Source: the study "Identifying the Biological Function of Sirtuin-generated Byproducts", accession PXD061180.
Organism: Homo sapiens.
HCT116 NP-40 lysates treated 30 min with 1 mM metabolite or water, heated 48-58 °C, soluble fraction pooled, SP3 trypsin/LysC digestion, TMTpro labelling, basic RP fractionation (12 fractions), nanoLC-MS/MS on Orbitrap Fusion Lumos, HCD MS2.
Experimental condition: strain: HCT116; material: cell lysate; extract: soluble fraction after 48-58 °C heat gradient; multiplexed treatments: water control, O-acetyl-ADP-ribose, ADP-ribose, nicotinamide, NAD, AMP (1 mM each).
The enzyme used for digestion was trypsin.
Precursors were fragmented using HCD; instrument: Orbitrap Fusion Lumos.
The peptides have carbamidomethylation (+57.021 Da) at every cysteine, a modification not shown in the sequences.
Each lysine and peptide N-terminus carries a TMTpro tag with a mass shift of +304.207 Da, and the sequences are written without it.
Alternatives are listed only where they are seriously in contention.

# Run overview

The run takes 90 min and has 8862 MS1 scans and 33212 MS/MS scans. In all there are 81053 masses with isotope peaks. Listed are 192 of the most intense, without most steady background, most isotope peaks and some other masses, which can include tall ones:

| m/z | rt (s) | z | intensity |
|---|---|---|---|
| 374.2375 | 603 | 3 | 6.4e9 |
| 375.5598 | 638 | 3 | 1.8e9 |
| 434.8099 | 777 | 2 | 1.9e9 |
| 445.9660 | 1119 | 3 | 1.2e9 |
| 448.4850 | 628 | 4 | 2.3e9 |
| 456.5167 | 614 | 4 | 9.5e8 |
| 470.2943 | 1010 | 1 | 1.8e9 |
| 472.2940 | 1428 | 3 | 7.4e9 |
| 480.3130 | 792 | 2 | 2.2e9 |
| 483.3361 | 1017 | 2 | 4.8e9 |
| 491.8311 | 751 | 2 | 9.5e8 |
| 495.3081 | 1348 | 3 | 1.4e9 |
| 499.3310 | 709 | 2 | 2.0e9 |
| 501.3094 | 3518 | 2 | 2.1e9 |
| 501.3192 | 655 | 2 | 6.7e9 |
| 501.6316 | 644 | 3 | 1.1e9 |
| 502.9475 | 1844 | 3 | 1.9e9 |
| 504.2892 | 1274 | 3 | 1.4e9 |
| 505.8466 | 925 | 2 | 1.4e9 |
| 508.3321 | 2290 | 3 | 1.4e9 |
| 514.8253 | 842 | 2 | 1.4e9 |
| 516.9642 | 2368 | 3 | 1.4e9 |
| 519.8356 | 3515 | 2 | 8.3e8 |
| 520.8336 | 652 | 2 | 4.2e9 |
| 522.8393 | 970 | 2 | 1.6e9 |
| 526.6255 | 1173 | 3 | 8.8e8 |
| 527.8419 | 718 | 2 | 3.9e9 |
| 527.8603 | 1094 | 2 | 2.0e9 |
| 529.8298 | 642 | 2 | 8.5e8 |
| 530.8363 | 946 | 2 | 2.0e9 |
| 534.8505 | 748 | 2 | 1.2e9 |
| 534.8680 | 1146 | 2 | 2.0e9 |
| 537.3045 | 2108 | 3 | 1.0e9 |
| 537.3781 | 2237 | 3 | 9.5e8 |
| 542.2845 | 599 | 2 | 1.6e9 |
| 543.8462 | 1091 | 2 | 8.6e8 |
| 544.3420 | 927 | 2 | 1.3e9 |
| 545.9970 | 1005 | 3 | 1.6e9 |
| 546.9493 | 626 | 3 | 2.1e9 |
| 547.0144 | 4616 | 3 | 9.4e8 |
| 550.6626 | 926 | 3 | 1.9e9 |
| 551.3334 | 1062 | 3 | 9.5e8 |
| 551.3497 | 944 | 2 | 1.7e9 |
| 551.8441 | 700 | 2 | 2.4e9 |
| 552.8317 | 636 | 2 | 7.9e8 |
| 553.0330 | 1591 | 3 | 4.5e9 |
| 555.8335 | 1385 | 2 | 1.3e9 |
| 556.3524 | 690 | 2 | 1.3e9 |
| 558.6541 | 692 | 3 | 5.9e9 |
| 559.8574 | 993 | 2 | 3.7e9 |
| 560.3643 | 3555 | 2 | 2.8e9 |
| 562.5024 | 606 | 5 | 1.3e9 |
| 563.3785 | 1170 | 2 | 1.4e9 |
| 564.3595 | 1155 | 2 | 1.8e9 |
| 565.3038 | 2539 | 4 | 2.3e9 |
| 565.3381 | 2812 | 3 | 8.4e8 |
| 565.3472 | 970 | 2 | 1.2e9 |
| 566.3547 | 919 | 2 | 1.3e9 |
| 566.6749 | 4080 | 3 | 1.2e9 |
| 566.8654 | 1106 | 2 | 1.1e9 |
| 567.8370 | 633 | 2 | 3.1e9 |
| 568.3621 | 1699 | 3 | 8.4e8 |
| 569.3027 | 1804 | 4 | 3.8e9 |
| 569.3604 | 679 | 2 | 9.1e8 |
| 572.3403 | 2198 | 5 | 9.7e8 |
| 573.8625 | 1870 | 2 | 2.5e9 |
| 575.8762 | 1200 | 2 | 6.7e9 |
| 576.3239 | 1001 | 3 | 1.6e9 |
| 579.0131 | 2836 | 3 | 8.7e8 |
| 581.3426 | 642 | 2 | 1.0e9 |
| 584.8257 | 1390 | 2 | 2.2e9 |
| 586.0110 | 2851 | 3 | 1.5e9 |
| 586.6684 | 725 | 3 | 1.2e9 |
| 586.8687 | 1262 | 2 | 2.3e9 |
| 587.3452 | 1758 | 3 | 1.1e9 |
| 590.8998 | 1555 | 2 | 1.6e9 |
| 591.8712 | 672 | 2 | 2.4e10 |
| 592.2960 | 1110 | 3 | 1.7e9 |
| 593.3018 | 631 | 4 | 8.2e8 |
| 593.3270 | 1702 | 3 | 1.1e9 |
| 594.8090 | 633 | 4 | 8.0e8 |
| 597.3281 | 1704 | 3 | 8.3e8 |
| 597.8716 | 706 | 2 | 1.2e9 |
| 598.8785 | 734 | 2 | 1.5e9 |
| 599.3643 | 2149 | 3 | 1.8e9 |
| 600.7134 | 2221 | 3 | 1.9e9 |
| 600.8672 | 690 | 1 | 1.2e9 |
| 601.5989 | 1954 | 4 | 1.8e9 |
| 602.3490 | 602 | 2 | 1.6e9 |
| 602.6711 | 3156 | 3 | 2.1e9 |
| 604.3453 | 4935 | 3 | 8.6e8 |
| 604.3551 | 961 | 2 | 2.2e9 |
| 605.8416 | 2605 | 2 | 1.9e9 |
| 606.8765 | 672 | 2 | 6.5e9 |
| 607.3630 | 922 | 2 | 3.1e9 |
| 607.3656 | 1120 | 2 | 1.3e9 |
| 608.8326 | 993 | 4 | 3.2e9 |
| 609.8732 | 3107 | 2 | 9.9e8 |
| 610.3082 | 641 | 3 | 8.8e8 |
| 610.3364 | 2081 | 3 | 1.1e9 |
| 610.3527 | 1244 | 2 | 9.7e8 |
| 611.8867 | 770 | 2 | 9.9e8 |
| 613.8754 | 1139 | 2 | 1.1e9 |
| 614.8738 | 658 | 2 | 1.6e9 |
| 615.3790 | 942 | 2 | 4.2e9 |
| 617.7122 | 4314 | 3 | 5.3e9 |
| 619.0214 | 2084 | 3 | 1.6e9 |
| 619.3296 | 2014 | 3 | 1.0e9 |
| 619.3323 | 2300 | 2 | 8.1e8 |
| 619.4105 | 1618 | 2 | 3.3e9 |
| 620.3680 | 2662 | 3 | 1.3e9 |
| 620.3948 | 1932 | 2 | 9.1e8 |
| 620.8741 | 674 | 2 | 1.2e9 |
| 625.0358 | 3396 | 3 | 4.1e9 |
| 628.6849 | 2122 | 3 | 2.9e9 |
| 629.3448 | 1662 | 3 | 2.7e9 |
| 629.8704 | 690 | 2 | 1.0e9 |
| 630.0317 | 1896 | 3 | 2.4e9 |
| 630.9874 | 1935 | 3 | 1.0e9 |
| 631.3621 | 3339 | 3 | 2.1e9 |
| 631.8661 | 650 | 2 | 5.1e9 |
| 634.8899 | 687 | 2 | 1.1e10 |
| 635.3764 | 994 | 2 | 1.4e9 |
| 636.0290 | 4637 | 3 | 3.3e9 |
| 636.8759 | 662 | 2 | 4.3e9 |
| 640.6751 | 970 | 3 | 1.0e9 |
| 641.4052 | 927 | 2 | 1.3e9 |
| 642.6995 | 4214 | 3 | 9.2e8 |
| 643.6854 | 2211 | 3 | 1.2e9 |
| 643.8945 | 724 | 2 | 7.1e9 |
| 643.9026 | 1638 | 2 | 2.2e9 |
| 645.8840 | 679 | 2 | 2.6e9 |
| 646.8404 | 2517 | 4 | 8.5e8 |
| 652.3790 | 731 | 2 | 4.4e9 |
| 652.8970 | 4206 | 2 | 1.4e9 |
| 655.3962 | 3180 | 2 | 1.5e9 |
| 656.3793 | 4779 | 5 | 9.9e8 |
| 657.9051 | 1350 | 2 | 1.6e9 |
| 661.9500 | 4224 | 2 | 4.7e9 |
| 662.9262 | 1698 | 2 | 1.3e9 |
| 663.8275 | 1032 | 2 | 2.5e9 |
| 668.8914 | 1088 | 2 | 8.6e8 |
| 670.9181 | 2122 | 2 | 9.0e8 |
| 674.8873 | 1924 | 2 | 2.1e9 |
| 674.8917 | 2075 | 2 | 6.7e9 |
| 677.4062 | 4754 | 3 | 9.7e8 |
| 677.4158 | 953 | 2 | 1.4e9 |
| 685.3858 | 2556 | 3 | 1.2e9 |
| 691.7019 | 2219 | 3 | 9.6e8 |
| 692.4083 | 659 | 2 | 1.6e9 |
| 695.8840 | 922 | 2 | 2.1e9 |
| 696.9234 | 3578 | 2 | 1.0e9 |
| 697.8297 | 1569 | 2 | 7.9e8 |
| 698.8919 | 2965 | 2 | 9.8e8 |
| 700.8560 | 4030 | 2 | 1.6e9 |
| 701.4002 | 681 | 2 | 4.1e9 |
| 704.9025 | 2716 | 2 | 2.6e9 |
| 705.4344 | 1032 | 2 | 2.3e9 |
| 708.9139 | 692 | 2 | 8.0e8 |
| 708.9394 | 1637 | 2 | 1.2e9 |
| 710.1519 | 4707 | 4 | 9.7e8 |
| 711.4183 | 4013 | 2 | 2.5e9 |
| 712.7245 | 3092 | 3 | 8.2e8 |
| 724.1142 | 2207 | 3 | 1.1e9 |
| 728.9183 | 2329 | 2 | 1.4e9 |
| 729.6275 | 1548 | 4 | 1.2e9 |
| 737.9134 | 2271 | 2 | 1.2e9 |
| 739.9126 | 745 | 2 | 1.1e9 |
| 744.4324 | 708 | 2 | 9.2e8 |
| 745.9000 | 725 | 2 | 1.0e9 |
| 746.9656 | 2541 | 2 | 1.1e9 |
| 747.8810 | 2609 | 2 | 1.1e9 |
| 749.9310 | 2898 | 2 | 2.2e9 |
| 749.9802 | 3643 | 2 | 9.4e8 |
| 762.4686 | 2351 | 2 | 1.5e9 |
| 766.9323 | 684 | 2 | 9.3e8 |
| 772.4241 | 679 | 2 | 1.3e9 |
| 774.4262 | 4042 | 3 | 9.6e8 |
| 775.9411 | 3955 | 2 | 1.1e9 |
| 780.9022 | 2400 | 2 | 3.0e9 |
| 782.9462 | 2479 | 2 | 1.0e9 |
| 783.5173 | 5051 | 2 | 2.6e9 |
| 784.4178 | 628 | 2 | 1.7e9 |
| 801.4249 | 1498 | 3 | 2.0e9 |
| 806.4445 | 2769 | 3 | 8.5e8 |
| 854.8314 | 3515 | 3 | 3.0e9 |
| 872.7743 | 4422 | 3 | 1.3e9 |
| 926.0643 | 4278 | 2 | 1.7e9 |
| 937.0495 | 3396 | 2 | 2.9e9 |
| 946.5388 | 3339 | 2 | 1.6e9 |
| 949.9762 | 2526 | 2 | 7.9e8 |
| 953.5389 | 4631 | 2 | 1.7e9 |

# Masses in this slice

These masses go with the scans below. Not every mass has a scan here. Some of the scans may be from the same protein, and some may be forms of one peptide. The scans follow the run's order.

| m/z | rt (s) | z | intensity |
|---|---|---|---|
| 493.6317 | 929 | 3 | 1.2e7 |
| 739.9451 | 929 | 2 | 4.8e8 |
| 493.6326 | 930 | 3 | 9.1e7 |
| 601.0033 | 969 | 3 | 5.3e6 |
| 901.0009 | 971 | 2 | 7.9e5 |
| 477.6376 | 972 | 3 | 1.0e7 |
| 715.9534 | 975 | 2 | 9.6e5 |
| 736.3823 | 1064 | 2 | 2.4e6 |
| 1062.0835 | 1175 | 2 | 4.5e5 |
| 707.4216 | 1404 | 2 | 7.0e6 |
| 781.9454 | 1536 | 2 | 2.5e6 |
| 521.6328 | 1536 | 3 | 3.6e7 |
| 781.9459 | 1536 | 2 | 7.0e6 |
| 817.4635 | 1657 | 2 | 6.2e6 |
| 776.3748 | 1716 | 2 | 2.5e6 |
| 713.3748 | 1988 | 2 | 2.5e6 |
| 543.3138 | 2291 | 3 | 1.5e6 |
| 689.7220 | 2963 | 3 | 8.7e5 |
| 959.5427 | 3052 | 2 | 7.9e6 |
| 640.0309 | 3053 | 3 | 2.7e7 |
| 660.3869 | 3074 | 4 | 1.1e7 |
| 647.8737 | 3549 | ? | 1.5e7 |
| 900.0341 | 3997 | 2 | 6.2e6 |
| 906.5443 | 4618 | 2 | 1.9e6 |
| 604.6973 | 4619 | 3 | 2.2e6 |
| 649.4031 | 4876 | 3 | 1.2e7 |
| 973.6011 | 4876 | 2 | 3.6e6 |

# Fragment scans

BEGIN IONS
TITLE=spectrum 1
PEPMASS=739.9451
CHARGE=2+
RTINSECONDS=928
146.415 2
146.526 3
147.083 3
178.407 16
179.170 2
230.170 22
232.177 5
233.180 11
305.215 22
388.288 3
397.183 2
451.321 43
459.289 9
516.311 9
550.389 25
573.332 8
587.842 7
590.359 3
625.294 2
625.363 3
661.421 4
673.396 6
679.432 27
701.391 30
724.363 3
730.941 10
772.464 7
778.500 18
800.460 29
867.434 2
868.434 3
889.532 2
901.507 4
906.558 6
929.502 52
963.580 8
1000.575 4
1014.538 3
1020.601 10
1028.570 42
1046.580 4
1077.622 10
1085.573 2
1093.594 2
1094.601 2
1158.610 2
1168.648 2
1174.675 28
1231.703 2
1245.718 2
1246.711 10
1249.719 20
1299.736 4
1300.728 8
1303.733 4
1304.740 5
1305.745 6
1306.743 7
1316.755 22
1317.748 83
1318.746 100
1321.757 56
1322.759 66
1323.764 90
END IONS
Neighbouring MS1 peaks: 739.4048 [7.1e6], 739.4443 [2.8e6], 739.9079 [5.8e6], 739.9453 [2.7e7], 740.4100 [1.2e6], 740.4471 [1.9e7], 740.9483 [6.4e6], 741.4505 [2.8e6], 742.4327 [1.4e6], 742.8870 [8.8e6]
Matches:
- PGGGQVEVK [almost certain]
Assignments:
  305.215 tag ion
  451.321 y1+
  459.289 b2+
  516.311 b3+
  550.389 y2+
  573.332 b4+
  661.421 y3-H2O+
  673.396 a5+
  679.432 y3+
  701.391 b5+
  730.941 prec-H2O++
  772.464 a6+
  778.500 y4+
  800.460 b6+
  889.532 y5-NH3+
  901.507 a7+
  906.558 y5+
  929.502 b7+
  963.580 y6+
  1000.575 a8+
  1020.601 y7+
  1028.570 b8+
  1077.622 y8+

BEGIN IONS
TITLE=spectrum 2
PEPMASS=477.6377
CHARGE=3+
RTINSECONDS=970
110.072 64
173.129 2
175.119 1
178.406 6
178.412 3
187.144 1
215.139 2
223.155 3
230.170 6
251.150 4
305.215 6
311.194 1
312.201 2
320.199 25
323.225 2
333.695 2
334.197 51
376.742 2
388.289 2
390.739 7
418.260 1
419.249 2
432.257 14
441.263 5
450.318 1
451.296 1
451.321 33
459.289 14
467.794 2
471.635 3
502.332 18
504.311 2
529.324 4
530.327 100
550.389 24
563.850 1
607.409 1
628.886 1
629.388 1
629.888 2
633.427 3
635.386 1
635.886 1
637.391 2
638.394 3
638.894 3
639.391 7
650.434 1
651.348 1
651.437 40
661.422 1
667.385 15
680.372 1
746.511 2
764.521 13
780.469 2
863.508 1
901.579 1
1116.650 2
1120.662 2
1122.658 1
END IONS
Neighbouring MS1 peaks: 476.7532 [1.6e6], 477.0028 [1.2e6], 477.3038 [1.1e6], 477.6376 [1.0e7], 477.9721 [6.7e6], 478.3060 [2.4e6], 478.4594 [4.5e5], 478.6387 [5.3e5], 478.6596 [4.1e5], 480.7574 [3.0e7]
Matches:
- PGAHLTVK [almost certain]
Assignments:
  110.072 imm H
  187.144 int. LT-CO
  215.139 int. LT
  223.155 int. HL-CO
  251.150 int. HL
  305.215 tag ion
  334.197 b4++
  390.739 b5++
  432.257 b6-H2O++
  441.263 b6++
  451.296 y5++
  451.321 y1+
  459.289 b2+
  471.635 prec-H2O+++
  502.332 a3+
  530.327 b3+
  550.389 y2+
  633.427 y3-H2O+
  639.391 a4+
  651.437 y3+
  667.385 b4+
  746.511 y4-H2O+
  764.521 y4+
  780.469 b5+
  863.508 b6-H2O+
  901.579 y5+

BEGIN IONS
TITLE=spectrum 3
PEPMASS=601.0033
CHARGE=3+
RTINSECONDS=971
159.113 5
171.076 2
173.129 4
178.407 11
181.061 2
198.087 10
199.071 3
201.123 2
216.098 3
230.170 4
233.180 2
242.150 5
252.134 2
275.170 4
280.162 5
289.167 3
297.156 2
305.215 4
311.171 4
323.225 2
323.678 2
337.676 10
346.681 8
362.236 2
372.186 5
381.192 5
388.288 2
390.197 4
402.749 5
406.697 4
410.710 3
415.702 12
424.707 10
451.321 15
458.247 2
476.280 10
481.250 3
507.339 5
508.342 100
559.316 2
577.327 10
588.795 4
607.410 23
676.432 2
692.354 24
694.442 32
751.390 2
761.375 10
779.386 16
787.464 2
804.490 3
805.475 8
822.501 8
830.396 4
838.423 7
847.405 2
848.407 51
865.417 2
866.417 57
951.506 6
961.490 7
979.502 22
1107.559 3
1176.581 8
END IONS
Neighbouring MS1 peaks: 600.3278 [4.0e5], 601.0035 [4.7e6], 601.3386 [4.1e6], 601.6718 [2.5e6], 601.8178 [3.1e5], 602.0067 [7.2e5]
Matches:
- GNTDSSLQSVGK [almost certain]
Assignments:
  173.129 int. SL-CO
  198.087 int. NT-H2O
  201.123 int. SL
  216.098 int. NT
  242.150 int. LQ
  305.215 tag ion
  362.236 b1+
  372.186 int. QSVG
  402.749 y5-H2O++
  451.321 y1+
  476.280 b2+
  508.342 y2+
  559.316 b3-H2O+
  577.327 b3+
  607.410 y3+
  676.432 y4-H2O+
  692.354 b4+
  694.442 y4+
  751.390 a5+
  761.375 b5-H2O+
  779.386 b5+
  804.490 y5-H2O+
  805.475 y5-NH3+
  822.501 y5+
  838.423 a6+
  848.407 b6-H2O+
  866.417 b6+
  951.506 a7+
  961.490 b7-H2O+
  979.502 b7+
  1107.559 b8+
  1176.581 b9-H2O+

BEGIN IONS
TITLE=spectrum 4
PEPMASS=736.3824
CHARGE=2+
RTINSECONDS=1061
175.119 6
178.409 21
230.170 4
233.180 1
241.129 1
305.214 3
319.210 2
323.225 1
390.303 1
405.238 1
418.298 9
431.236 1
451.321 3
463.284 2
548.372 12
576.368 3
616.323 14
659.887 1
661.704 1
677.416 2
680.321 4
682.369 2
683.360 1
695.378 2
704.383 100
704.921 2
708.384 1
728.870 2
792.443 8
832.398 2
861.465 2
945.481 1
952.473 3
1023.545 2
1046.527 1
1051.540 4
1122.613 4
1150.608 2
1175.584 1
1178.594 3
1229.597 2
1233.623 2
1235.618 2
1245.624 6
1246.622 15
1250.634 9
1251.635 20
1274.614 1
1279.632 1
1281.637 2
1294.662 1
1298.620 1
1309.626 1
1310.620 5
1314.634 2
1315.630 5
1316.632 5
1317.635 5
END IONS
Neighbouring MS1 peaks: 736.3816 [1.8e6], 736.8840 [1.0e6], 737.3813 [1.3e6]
Matches:
- GTLTDCVVM(ox)R [highly likely]
Assignments:
  175.119 y1+
  305.214 tag ion
  463.284 b2+
  548.372 a3+
  576.368 b3+
  616.323 y5-CH4SO+
  677.416 b4+
  680.321 y5+
  704.383 prec-CH4SO++
  792.443 b5+
  832.398 y7-CH4SO+
  945.481 y8-CH4SO+
  952.473 b6+
  1023.545 a7+
  1046.527 y9-CH4SO+
  1051.540 b7+
  1122.613 a8+
  1150.608 b8+
  1279.632 b9-H2O+

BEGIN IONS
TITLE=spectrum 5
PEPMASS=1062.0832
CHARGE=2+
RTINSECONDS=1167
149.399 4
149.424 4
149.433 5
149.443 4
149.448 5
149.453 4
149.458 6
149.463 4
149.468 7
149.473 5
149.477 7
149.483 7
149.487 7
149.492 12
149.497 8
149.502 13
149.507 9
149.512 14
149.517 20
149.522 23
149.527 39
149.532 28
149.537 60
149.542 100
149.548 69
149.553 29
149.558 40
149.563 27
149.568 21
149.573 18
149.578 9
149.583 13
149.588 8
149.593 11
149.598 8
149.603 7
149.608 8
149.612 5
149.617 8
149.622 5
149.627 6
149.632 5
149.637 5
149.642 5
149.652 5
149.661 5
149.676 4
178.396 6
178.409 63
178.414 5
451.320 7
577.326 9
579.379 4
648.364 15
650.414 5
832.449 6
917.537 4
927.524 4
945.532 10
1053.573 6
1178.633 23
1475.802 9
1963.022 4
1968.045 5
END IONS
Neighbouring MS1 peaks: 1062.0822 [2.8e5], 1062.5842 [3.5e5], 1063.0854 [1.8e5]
Matches:
- GSQAPSLPNTSEAQK [highly likely]
Assignments:
  451.320 y1+
  577.326 b3+
  579.379 y2+
  648.364 b4+
  650.414 y3+
  832.449 b6+
  917.537 a7+
  927.524 b7-H2O+
  945.532 b7+
  1053.573 prec-NH3++
  1178.633 y8+
  1475.802 y11+

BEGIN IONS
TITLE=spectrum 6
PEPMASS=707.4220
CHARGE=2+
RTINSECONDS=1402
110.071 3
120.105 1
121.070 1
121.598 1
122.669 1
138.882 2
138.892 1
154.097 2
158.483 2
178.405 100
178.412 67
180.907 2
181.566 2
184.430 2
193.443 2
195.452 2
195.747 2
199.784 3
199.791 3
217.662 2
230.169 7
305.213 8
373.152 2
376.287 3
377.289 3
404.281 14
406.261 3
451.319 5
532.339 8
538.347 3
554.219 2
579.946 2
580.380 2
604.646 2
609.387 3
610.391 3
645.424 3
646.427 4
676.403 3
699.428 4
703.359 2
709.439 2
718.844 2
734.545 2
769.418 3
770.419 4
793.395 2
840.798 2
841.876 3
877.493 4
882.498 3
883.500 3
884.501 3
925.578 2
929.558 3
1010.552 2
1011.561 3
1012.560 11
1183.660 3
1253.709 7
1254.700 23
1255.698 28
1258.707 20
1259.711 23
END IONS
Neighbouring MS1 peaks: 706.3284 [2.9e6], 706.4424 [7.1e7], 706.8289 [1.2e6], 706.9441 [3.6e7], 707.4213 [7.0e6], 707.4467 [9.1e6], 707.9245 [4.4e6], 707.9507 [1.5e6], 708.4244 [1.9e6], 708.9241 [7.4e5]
Matches:
- VQLCASK [highly likely]
Assignments:
  305.213 tag ion
  376.287 a1+
  404.281 b1+
  451.319 y1+
  532.339 b2+
  538.347 y2+
  609.387 y3+
  645.424 b3+
  769.418 y4+
  882.498 y5+
  1010.552 y6+

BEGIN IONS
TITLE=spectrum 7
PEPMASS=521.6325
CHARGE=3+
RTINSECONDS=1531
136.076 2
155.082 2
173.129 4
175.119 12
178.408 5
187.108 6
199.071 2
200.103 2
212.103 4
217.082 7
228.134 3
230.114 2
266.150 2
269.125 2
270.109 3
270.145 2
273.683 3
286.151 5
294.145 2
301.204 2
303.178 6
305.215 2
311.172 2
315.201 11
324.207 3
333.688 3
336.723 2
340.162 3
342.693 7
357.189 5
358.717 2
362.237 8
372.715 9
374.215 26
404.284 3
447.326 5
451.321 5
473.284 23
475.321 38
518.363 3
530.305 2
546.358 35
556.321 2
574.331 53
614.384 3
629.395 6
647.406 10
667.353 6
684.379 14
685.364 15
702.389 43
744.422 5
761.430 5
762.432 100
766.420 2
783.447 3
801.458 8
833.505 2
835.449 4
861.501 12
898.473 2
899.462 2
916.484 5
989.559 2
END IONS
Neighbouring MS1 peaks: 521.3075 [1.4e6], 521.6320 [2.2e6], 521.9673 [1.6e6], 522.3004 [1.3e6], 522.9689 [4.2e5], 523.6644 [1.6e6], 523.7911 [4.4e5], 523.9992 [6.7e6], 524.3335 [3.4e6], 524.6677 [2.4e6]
Matches:
- GLATDVQTVAQR [almost certain]
Assignments:
  175.119 y1+
  199.071 int. TD-H2O
  200.103 int. AQ
  212.103 int. QT-H2O
  217.082 int. TD
  228.134 int. VQ
  230.114 int. QT
  286.151 y2-NH3+
  303.178 y2+
  305.215 tag ion
  342.693 y6-H2O++
  357.189 y3-NH3+
  362.237 b1+
  374.215 y3+
  447.326 a2+
  473.284 y4+
  475.321 b2+
  518.363 a3+
  546.358 b3+
  556.321 y5-H2O+
  574.331 y5+
  629.395 b4-H2O+
  647.406 b4+
  684.379 y6-H2O+
  685.364 y6-NH3+
  702.389 y6+
  744.422 b5-H2O+
  762.432 b5+
  783.447 y7-H2O+
  801.458 y7+
  833.505 a6+
  861.501 b6+
  898.473 y8-H2O+
  899.462 y8-NH3+
  916.484 y8+
  989.559 b7+

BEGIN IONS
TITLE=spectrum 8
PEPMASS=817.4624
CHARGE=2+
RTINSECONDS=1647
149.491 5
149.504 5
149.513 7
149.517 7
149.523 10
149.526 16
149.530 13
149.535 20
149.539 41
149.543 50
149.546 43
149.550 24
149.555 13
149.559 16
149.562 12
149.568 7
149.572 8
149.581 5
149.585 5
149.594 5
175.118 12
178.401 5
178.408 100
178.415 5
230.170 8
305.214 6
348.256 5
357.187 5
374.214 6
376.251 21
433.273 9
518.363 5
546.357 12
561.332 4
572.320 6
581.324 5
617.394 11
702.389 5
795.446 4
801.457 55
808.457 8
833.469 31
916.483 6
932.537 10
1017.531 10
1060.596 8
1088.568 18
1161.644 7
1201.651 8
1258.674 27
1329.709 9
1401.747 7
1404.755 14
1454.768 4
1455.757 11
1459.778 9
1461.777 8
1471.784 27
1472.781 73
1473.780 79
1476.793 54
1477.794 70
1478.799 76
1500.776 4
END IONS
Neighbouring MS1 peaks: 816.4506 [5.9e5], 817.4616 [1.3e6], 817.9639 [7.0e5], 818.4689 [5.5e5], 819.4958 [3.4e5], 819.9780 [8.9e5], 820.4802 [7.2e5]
Against scan 7, the neutral mass is about 71.03 Da heavier. Shared peaks include that scan's y1+, y3+, y6+, y7+ and y8+. Moved by the same mass: scan 7's b1+ to 433.273 (b2+ here), b2+ to 546.357 (b3+ here), b3+ to 617.394 (b4+ here), b5+ to 833.469 (b6+ here), b6+ to 932.537 (b7+ here).
Matches:
- AGLATDVQTVAQR [almost certain]
Assignments:
  175.118 y1+
  305.214 tag ion
  348.256 a1+
  357.187 y3-NH3+
  374.214 y3+
  376.251 b1+
  433.273 b2+
  518.363 a3+
  546.357 b3+
  617.394 b4+
  702.389 y6+
  801.457 y7+
  808.457 prec-H2O++
  833.469 b6+
  916.483 y8+
  932.537 b7+
  1017.531 y9+
  1060.596 b8+
  1088.568 y10+
  1161.644 b9+
  1201.651 y11+
  1258.674 y12+

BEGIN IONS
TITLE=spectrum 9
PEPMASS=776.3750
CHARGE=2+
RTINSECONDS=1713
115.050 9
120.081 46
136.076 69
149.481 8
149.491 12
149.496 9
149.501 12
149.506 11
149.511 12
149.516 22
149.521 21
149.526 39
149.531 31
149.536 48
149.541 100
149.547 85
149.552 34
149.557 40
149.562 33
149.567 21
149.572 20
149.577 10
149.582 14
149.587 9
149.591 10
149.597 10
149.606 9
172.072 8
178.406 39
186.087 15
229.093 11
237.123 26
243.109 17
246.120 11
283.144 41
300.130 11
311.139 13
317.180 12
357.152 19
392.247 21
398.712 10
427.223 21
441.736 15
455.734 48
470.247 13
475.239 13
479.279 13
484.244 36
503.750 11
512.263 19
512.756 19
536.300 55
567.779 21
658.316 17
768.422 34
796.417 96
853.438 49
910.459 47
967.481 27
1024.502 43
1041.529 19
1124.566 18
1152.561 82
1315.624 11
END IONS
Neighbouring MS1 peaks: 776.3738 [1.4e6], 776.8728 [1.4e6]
Matches:
- SSGPYGGGGQYFA [almost certain]
Assignments:
  120.081 imm F
  136.076 imm Y
  172.072 int. GGG
  229.093 int. GGGG
  237.123 y2+
  243.109 int. GGQ
  300.130 int. GGGQ
  392.247 b1+
  479.279 b2+
  536.300 b3+
  768.422 a5+
  796.417 b5+
  853.438 b6+
  910.459 b7+
  967.481 b8+
  1024.502 b9+
  1124.566 a10+
  1152.561 b10+
  1315.624 b11+

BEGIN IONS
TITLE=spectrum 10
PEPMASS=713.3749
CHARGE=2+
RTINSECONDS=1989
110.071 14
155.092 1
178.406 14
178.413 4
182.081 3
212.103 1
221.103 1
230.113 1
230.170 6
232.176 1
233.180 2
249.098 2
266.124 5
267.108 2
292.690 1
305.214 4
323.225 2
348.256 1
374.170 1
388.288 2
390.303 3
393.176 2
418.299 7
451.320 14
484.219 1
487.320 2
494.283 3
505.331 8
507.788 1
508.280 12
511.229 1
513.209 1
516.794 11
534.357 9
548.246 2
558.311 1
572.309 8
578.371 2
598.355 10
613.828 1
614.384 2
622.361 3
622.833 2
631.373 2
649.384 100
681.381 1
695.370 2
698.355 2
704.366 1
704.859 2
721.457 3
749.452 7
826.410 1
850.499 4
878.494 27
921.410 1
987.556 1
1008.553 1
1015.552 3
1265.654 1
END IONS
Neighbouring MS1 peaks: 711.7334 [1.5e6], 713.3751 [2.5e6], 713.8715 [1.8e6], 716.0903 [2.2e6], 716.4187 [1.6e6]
Matches:
- ISPFEHQTY [highly likely]
Assignments:
  110.071 imm H
  182.081 y1+
  305.214 tag ion
  374.170 int. PFE
  390.303 a1+
  393.176 y3-H2O+
  418.299 b1+
  487.320 b2-H2O+
  505.331 b2+
  508.280 b6++
  511.229 int. PFEH
  548.246 y4+
  572.309 b7++
  613.828 b8-H2O++
  622.833 b8++
  704.366 prec-H2O++
  704.859 prec-NH3++
  721.457 a4+
  749.452 b4+
  850.499 a5+
  878.494 b5+
  921.410 y7+
  987.556 a6+
  1015.552 b6+

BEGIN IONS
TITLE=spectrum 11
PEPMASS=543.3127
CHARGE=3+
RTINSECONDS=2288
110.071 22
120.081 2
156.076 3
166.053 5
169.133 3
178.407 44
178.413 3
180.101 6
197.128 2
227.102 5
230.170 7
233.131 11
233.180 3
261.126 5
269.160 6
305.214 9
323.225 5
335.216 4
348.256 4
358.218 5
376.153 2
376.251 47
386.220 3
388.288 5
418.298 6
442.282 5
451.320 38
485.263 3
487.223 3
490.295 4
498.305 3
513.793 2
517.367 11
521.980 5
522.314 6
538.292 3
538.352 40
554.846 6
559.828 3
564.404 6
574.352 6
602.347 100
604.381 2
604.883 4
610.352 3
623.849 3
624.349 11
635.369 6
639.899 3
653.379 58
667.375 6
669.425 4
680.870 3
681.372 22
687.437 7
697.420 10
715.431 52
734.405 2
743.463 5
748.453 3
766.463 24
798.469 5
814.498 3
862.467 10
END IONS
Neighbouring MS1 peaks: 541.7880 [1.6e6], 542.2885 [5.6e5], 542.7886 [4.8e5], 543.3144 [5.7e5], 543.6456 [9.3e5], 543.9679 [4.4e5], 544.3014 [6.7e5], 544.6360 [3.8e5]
Matches:
- APEIM(ox)LN(deam)SK [almost certain]
Assignments:
  227.102 int. PE
  233.131 int. IM(ox)-CO
  261.126 int. IM(ox)
  305.214 tag ion
  348.256 a1+
  376.153 int. M(ox)LN(deam)
  376.251 b1+
  451.320 y1+
  487.223 int. PEIM(ox)
  513.793 y6++
  521.980 prec-CH4SO+++
  522.314 prec-CH4SO+++ isotope
  538.352 y2+
  574.352 a3+
  602.347 b3+
  635.369 y3-H2O+
  653.379 y3+
  687.437 a4+
  697.420 b4-H2O+
  715.431 b4+
  748.453 y4-H2O+
  766.463 y4+
  798.469 b5-CH4SO+
  862.467 b5+

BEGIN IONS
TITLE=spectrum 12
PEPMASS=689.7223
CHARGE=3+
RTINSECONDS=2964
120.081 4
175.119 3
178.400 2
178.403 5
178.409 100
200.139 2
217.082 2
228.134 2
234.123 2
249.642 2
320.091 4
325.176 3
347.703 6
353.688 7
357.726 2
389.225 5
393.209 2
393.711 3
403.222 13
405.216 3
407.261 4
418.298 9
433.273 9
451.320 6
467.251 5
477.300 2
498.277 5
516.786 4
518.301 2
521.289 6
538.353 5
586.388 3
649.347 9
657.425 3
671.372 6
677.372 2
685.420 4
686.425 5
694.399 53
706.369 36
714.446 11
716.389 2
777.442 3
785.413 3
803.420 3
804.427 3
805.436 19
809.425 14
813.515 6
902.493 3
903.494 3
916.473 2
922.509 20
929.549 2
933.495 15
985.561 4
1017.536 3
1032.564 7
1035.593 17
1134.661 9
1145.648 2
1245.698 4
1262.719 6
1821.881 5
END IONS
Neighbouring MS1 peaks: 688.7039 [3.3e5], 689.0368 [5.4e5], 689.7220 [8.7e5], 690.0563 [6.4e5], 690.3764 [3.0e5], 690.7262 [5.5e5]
Matches:
- SEQGVQVILDPVHSVR [almost certain]
Assignments:
  175.119 y1+
  200.139 int. VQ-CO
  228.134 int. VQ
  249.642 y4++
  347.703 y6++
  405.216 y7++
  498.277 y4+
  518.301 y9++
  521.289 b2+
  649.347 b3+
  677.372 y6-NH3+
  694.399 y6+
  706.369 b4+
  777.442 a5+
  805.436 b5+
  809.425 y7+
  916.473 b6-NH3+
  922.509 y8+
  933.495 b6+
  1032.564 b7+
  1035.593 y9+
  1134.661 y10+
  1145.648 b8+
  1245.698 y11-NH3+
  1262.719 y11+

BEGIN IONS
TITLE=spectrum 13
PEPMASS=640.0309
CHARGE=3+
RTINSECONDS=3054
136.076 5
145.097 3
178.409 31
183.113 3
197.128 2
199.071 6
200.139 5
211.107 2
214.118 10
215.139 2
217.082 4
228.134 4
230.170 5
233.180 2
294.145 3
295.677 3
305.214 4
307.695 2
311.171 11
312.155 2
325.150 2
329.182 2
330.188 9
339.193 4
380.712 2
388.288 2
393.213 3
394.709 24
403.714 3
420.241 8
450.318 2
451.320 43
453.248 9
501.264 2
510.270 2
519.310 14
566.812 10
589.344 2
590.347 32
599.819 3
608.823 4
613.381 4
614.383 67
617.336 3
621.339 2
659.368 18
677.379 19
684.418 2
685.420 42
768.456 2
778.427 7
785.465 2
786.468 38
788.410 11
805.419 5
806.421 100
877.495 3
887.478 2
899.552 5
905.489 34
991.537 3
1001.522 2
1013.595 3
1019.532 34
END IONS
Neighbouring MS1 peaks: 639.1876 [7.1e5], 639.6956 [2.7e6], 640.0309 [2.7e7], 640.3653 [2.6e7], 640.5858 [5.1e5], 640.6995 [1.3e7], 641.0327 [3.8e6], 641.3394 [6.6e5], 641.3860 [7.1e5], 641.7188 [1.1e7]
Matches:
- DVASEVNLTAYK [almost certain]
Assignments:
  136.076 imm Y
  197.128 int. LT-H2O
  199.071 int. SE-H2O
  200.139 int. NL-CO
  214.118 int. VN
  215.139 int. LT
  217.082 int. SE
  228.134 int. NL
  305.214 tag ion
  307.695 y2++
  311.171 int. NLT-H2O
  329.182 int. NLT
  420.241 b1+
  451.320 y1+
  519.310 b2+
  590.347 b3+
  614.383 y2+
  659.368 b4-H2O+
  677.379 b4+
  685.420 y3+
  768.456 y4-H2O+
  778.427 a5+
  786.468 y4+
  788.410 b5-H2O+
  806.421 b5+
  877.495 a6+
  887.478 b6-H2O+
  899.552 y5+
  905.489 b6+
  991.537 a7+
  1001.522 b7-H2O+
  1013.595 y6+
  1019.532 b7+

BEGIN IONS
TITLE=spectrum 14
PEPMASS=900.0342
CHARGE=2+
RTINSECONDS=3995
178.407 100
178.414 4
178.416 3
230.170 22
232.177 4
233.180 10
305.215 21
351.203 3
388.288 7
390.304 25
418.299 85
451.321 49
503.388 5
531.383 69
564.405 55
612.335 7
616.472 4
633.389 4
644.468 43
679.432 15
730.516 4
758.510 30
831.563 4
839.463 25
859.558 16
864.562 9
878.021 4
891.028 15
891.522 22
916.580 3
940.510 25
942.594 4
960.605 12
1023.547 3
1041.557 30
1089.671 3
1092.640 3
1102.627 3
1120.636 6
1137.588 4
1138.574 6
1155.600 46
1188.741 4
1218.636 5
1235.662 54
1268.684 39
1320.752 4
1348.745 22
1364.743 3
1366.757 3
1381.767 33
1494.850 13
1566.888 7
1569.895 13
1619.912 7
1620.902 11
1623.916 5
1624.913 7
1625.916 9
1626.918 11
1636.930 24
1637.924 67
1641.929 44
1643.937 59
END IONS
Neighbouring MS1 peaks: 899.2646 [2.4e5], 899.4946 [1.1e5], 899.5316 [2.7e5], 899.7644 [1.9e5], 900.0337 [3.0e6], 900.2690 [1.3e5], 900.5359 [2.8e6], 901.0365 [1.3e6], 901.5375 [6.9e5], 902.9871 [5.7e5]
Matches:
- LLLNTTCDLK [about even]
- LLINTTCDLK [about even]
Assignments for the first candidate:
  305.215 tag ion
  390.304 a1+
  418.299 b1+
  451.321 y1+
  503.388 a2+
  531.383 b2+
  564.405 y2+
  616.472 a3+
  644.468 b3+
  679.432 y3+
  730.516 a4+
  758.510 b4+
  831.563 a5+
  839.463 y4+
  859.558 b5+
  891.028 prec-H2O++
  891.522 prec-NH3++
  940.510 y5+
  942.594 b6-H2O+
  960.605 b6+
  1023.547 y6-H2O+
  1041.557 y6+
  1092.640 a7+
  1102.627 b7-H2O+
  1120.636 b7+
  1137.588 y7-H2O+
  1138.574 y7-NH3+
  1155.600 y7+
  1218.636 b8-NH3+
  1235.662 b8+
  1268.684 y8+
  1320.752 a9+
  1348.745 b9+
  1364.743 y9-NH3+
  1381.767 y9+

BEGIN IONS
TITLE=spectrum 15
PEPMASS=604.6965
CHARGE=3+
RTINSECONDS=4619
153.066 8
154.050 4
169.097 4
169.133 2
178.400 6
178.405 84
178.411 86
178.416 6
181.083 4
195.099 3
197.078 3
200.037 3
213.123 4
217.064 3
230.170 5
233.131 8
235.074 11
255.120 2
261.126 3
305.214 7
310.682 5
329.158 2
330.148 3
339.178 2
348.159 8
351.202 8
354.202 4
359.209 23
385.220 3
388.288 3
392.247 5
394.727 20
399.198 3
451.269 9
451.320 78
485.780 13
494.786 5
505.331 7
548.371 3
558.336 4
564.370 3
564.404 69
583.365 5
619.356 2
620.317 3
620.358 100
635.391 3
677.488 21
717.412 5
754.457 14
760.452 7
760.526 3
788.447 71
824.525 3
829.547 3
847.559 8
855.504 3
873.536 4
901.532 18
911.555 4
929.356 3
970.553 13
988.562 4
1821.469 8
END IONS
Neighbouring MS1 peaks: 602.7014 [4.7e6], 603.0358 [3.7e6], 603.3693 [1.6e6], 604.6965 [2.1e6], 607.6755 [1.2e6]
Matches:
- SIDPALSM(ox)LIK [almost certain]
Assignments:
  169.097 int. PA
  217.064 int. SM(ox)-H2O
  233.131 int. M(ox)L-CO
  235.074 int. SM(ox)
  261.126 int. M(ox)L
  305.214 tag ion
  330.148 int. LSM(ox)-H2O
  348.159 int. LSM(ox)
  392.247 b1+
  451.320 y1+
  505.331 b2+
  564.404 y2+
  583.365 prec-CH4SO+++
  620.358 b3+
  677.488 y3+
  717.412 b4+
  760.452 a5+
  760.526 y4-CH4SO+
  788.447 b5+
  824.525 y4+
  847.559 y5-CH4SO+
  873.536 a6+
  901.532 b6+
  911.555 y5+
  970.553 b7-H2O+
  988.562 b7+

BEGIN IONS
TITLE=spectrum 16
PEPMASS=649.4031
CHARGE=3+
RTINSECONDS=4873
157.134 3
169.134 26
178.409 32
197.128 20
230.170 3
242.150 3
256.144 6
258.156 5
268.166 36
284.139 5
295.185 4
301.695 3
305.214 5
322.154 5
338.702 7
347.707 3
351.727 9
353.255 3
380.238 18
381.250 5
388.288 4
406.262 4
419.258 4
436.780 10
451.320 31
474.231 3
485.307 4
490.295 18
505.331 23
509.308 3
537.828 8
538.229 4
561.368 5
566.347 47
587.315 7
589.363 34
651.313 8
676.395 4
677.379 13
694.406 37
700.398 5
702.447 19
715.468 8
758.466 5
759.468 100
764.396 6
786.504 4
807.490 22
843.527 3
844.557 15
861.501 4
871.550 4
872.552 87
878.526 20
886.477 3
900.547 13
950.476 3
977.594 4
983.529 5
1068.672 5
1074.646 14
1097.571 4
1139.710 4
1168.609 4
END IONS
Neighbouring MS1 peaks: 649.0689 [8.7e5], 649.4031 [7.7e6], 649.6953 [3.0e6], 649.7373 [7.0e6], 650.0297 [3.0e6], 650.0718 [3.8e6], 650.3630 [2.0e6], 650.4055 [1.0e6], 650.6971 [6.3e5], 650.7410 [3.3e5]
Matches:
- NAVLGLPVALQDK [almost certain]
Assignments:
  169.134 int. PV-CO
  197.128 int. PV
  242.150 int. LQ
  268.166 int. GLP
  305.214 tag ion
  338.702 y3-H2O++
  347.707 y3++
  381.250 int. LGLP
  419.258 b1+
  451.320 y1+
  490.295 b2+
  509.308 int. PVALQ
  537.828 y7++
  561.368 a3+
  566.347 y2+
  589.363 b3+
  676.395 y3-H2O+
  677.379 y3-NH3+
  694.406 y3+
  702.447 b4+
  759.468 b5+
  807.490 y4+
  844.557 a6+
  861.501 y5-NH3+
  872.552 b6+
  878.526 y5+
  977.594 y6+
  1068.672 b8+
  1074.646 y7+
  1139.710 b9+
Another precursor seems to contribute: TVPIAGGPWLITDM(ox)R, 3+, precursor 649.70. Ions: y2+ 322.154, b2+ 505.331, y4+ 538.229, y5+ 651.313, b4+ 715.468, y6+ 764.396, b5+ 786.504, b6+ 843.527, b7+ 900.547, y7+ 950.476

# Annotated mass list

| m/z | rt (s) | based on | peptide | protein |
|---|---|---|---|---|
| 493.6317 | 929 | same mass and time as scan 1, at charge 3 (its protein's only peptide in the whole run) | PGGGQVEVK | MAPT (rests on one peptide) |
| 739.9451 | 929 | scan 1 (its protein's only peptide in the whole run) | PGGGQVEVK | MAPT (rests on one peptide) |
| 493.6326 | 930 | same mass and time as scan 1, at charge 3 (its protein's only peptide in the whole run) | PGGGQVEVK | MAPT (rests on one peptide) |
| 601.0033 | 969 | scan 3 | GNTDSSLQSVGK | AKAP13 |
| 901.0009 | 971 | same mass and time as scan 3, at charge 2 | GNTDSSLQSVGK | AKAP13 |
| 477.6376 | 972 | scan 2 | PGAHLTVK | HNRNPA1 (or a close relative) |
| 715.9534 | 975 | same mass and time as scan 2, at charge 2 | PGAHLTVK | HNRNPA1 (or a close relative) |
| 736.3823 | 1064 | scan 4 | GTLTDCVVM(ox)R | HNRNPA1 (or a close relative) |
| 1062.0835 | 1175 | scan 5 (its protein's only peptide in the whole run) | GSQAPSLPNTSEAQK | DDX10 (rests on one peptide) |
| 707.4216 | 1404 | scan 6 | VQLCASK | AKAP13 |
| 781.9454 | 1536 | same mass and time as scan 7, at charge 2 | GLATDVQTVAQR | PSMB3 |
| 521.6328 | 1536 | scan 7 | GLATDVQTVAQR | PSMB3 |
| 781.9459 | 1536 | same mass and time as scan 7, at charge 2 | GLATDVQTVAQR | PSMB3 |
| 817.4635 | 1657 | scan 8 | AGLATDVQTVAQR | PSMB3 |
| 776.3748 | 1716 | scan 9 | SSGPYGGGGQYFA | HNRNPA1 (or a close relative) |
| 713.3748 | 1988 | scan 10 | ISPFEHQTY | MAPK1 (or a close relative) |
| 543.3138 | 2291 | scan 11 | APEIM(ox)LN(deam)SK | MAPK1 (or a close relative) |
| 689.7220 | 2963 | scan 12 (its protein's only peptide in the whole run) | SEQGVQVILDPVHSVR | TMEM183A (or a close relative) (rests on one peptide) |
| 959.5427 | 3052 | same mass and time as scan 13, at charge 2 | DVASEVNLTAYK | ESF1 |
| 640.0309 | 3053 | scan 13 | DVASEVNLTAYK | ESF1 |
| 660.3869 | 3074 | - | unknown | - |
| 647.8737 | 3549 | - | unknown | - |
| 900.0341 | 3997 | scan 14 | LLLNTTCDLK (I or L uncertain) | MAPK1 (or a close relative) |
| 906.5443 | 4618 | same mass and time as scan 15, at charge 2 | SIDPALSM(ox)LIK | ESF1 |
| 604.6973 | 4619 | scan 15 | SIDPALSM(ox)LIK | ESF1 |
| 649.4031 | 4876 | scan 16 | NAVLGLPVALQDK | AKAP13 |
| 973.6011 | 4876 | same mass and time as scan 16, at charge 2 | NAVLGLPVALQDK | AKAP13 |

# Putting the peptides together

- Scans 2, 4 and 9: 3 peptides of Heterogeneous nuclear ribonucleoprotein A1 (HNRNPA1, P09651). These scans cover residues 38-47, 98-105 and 337-349 of its 372 residues. Each could also come from a close relative.
- Scans 3, 6 and 16: 3 peptides of A-kinase anchor protein 13 (AKAP13, Q12802). These scans cover residues 70-76, 888-899 and 1127-1139 of its 2813 residues.
- Scans 7 and 8: 2 peptides of Proteasome subunit beta type-3 (PSMB3, P49720). These scans cover residues 54-66 of its 205 residues.
- Scans 10, 11 and 14: 3 peptides of Mitogen-activated protein kinase 1 (MAPK1, P28482). These scans cover residues 56-64, 155-164 and 195-203 of its 360 residues. Each could also come from a close relative.
- Scans 13 and 15: 2 peptides of ESF1 homolog (ESF1, Q9H501). These scans cover residues 482-493 and 823-833 of its 851 residues.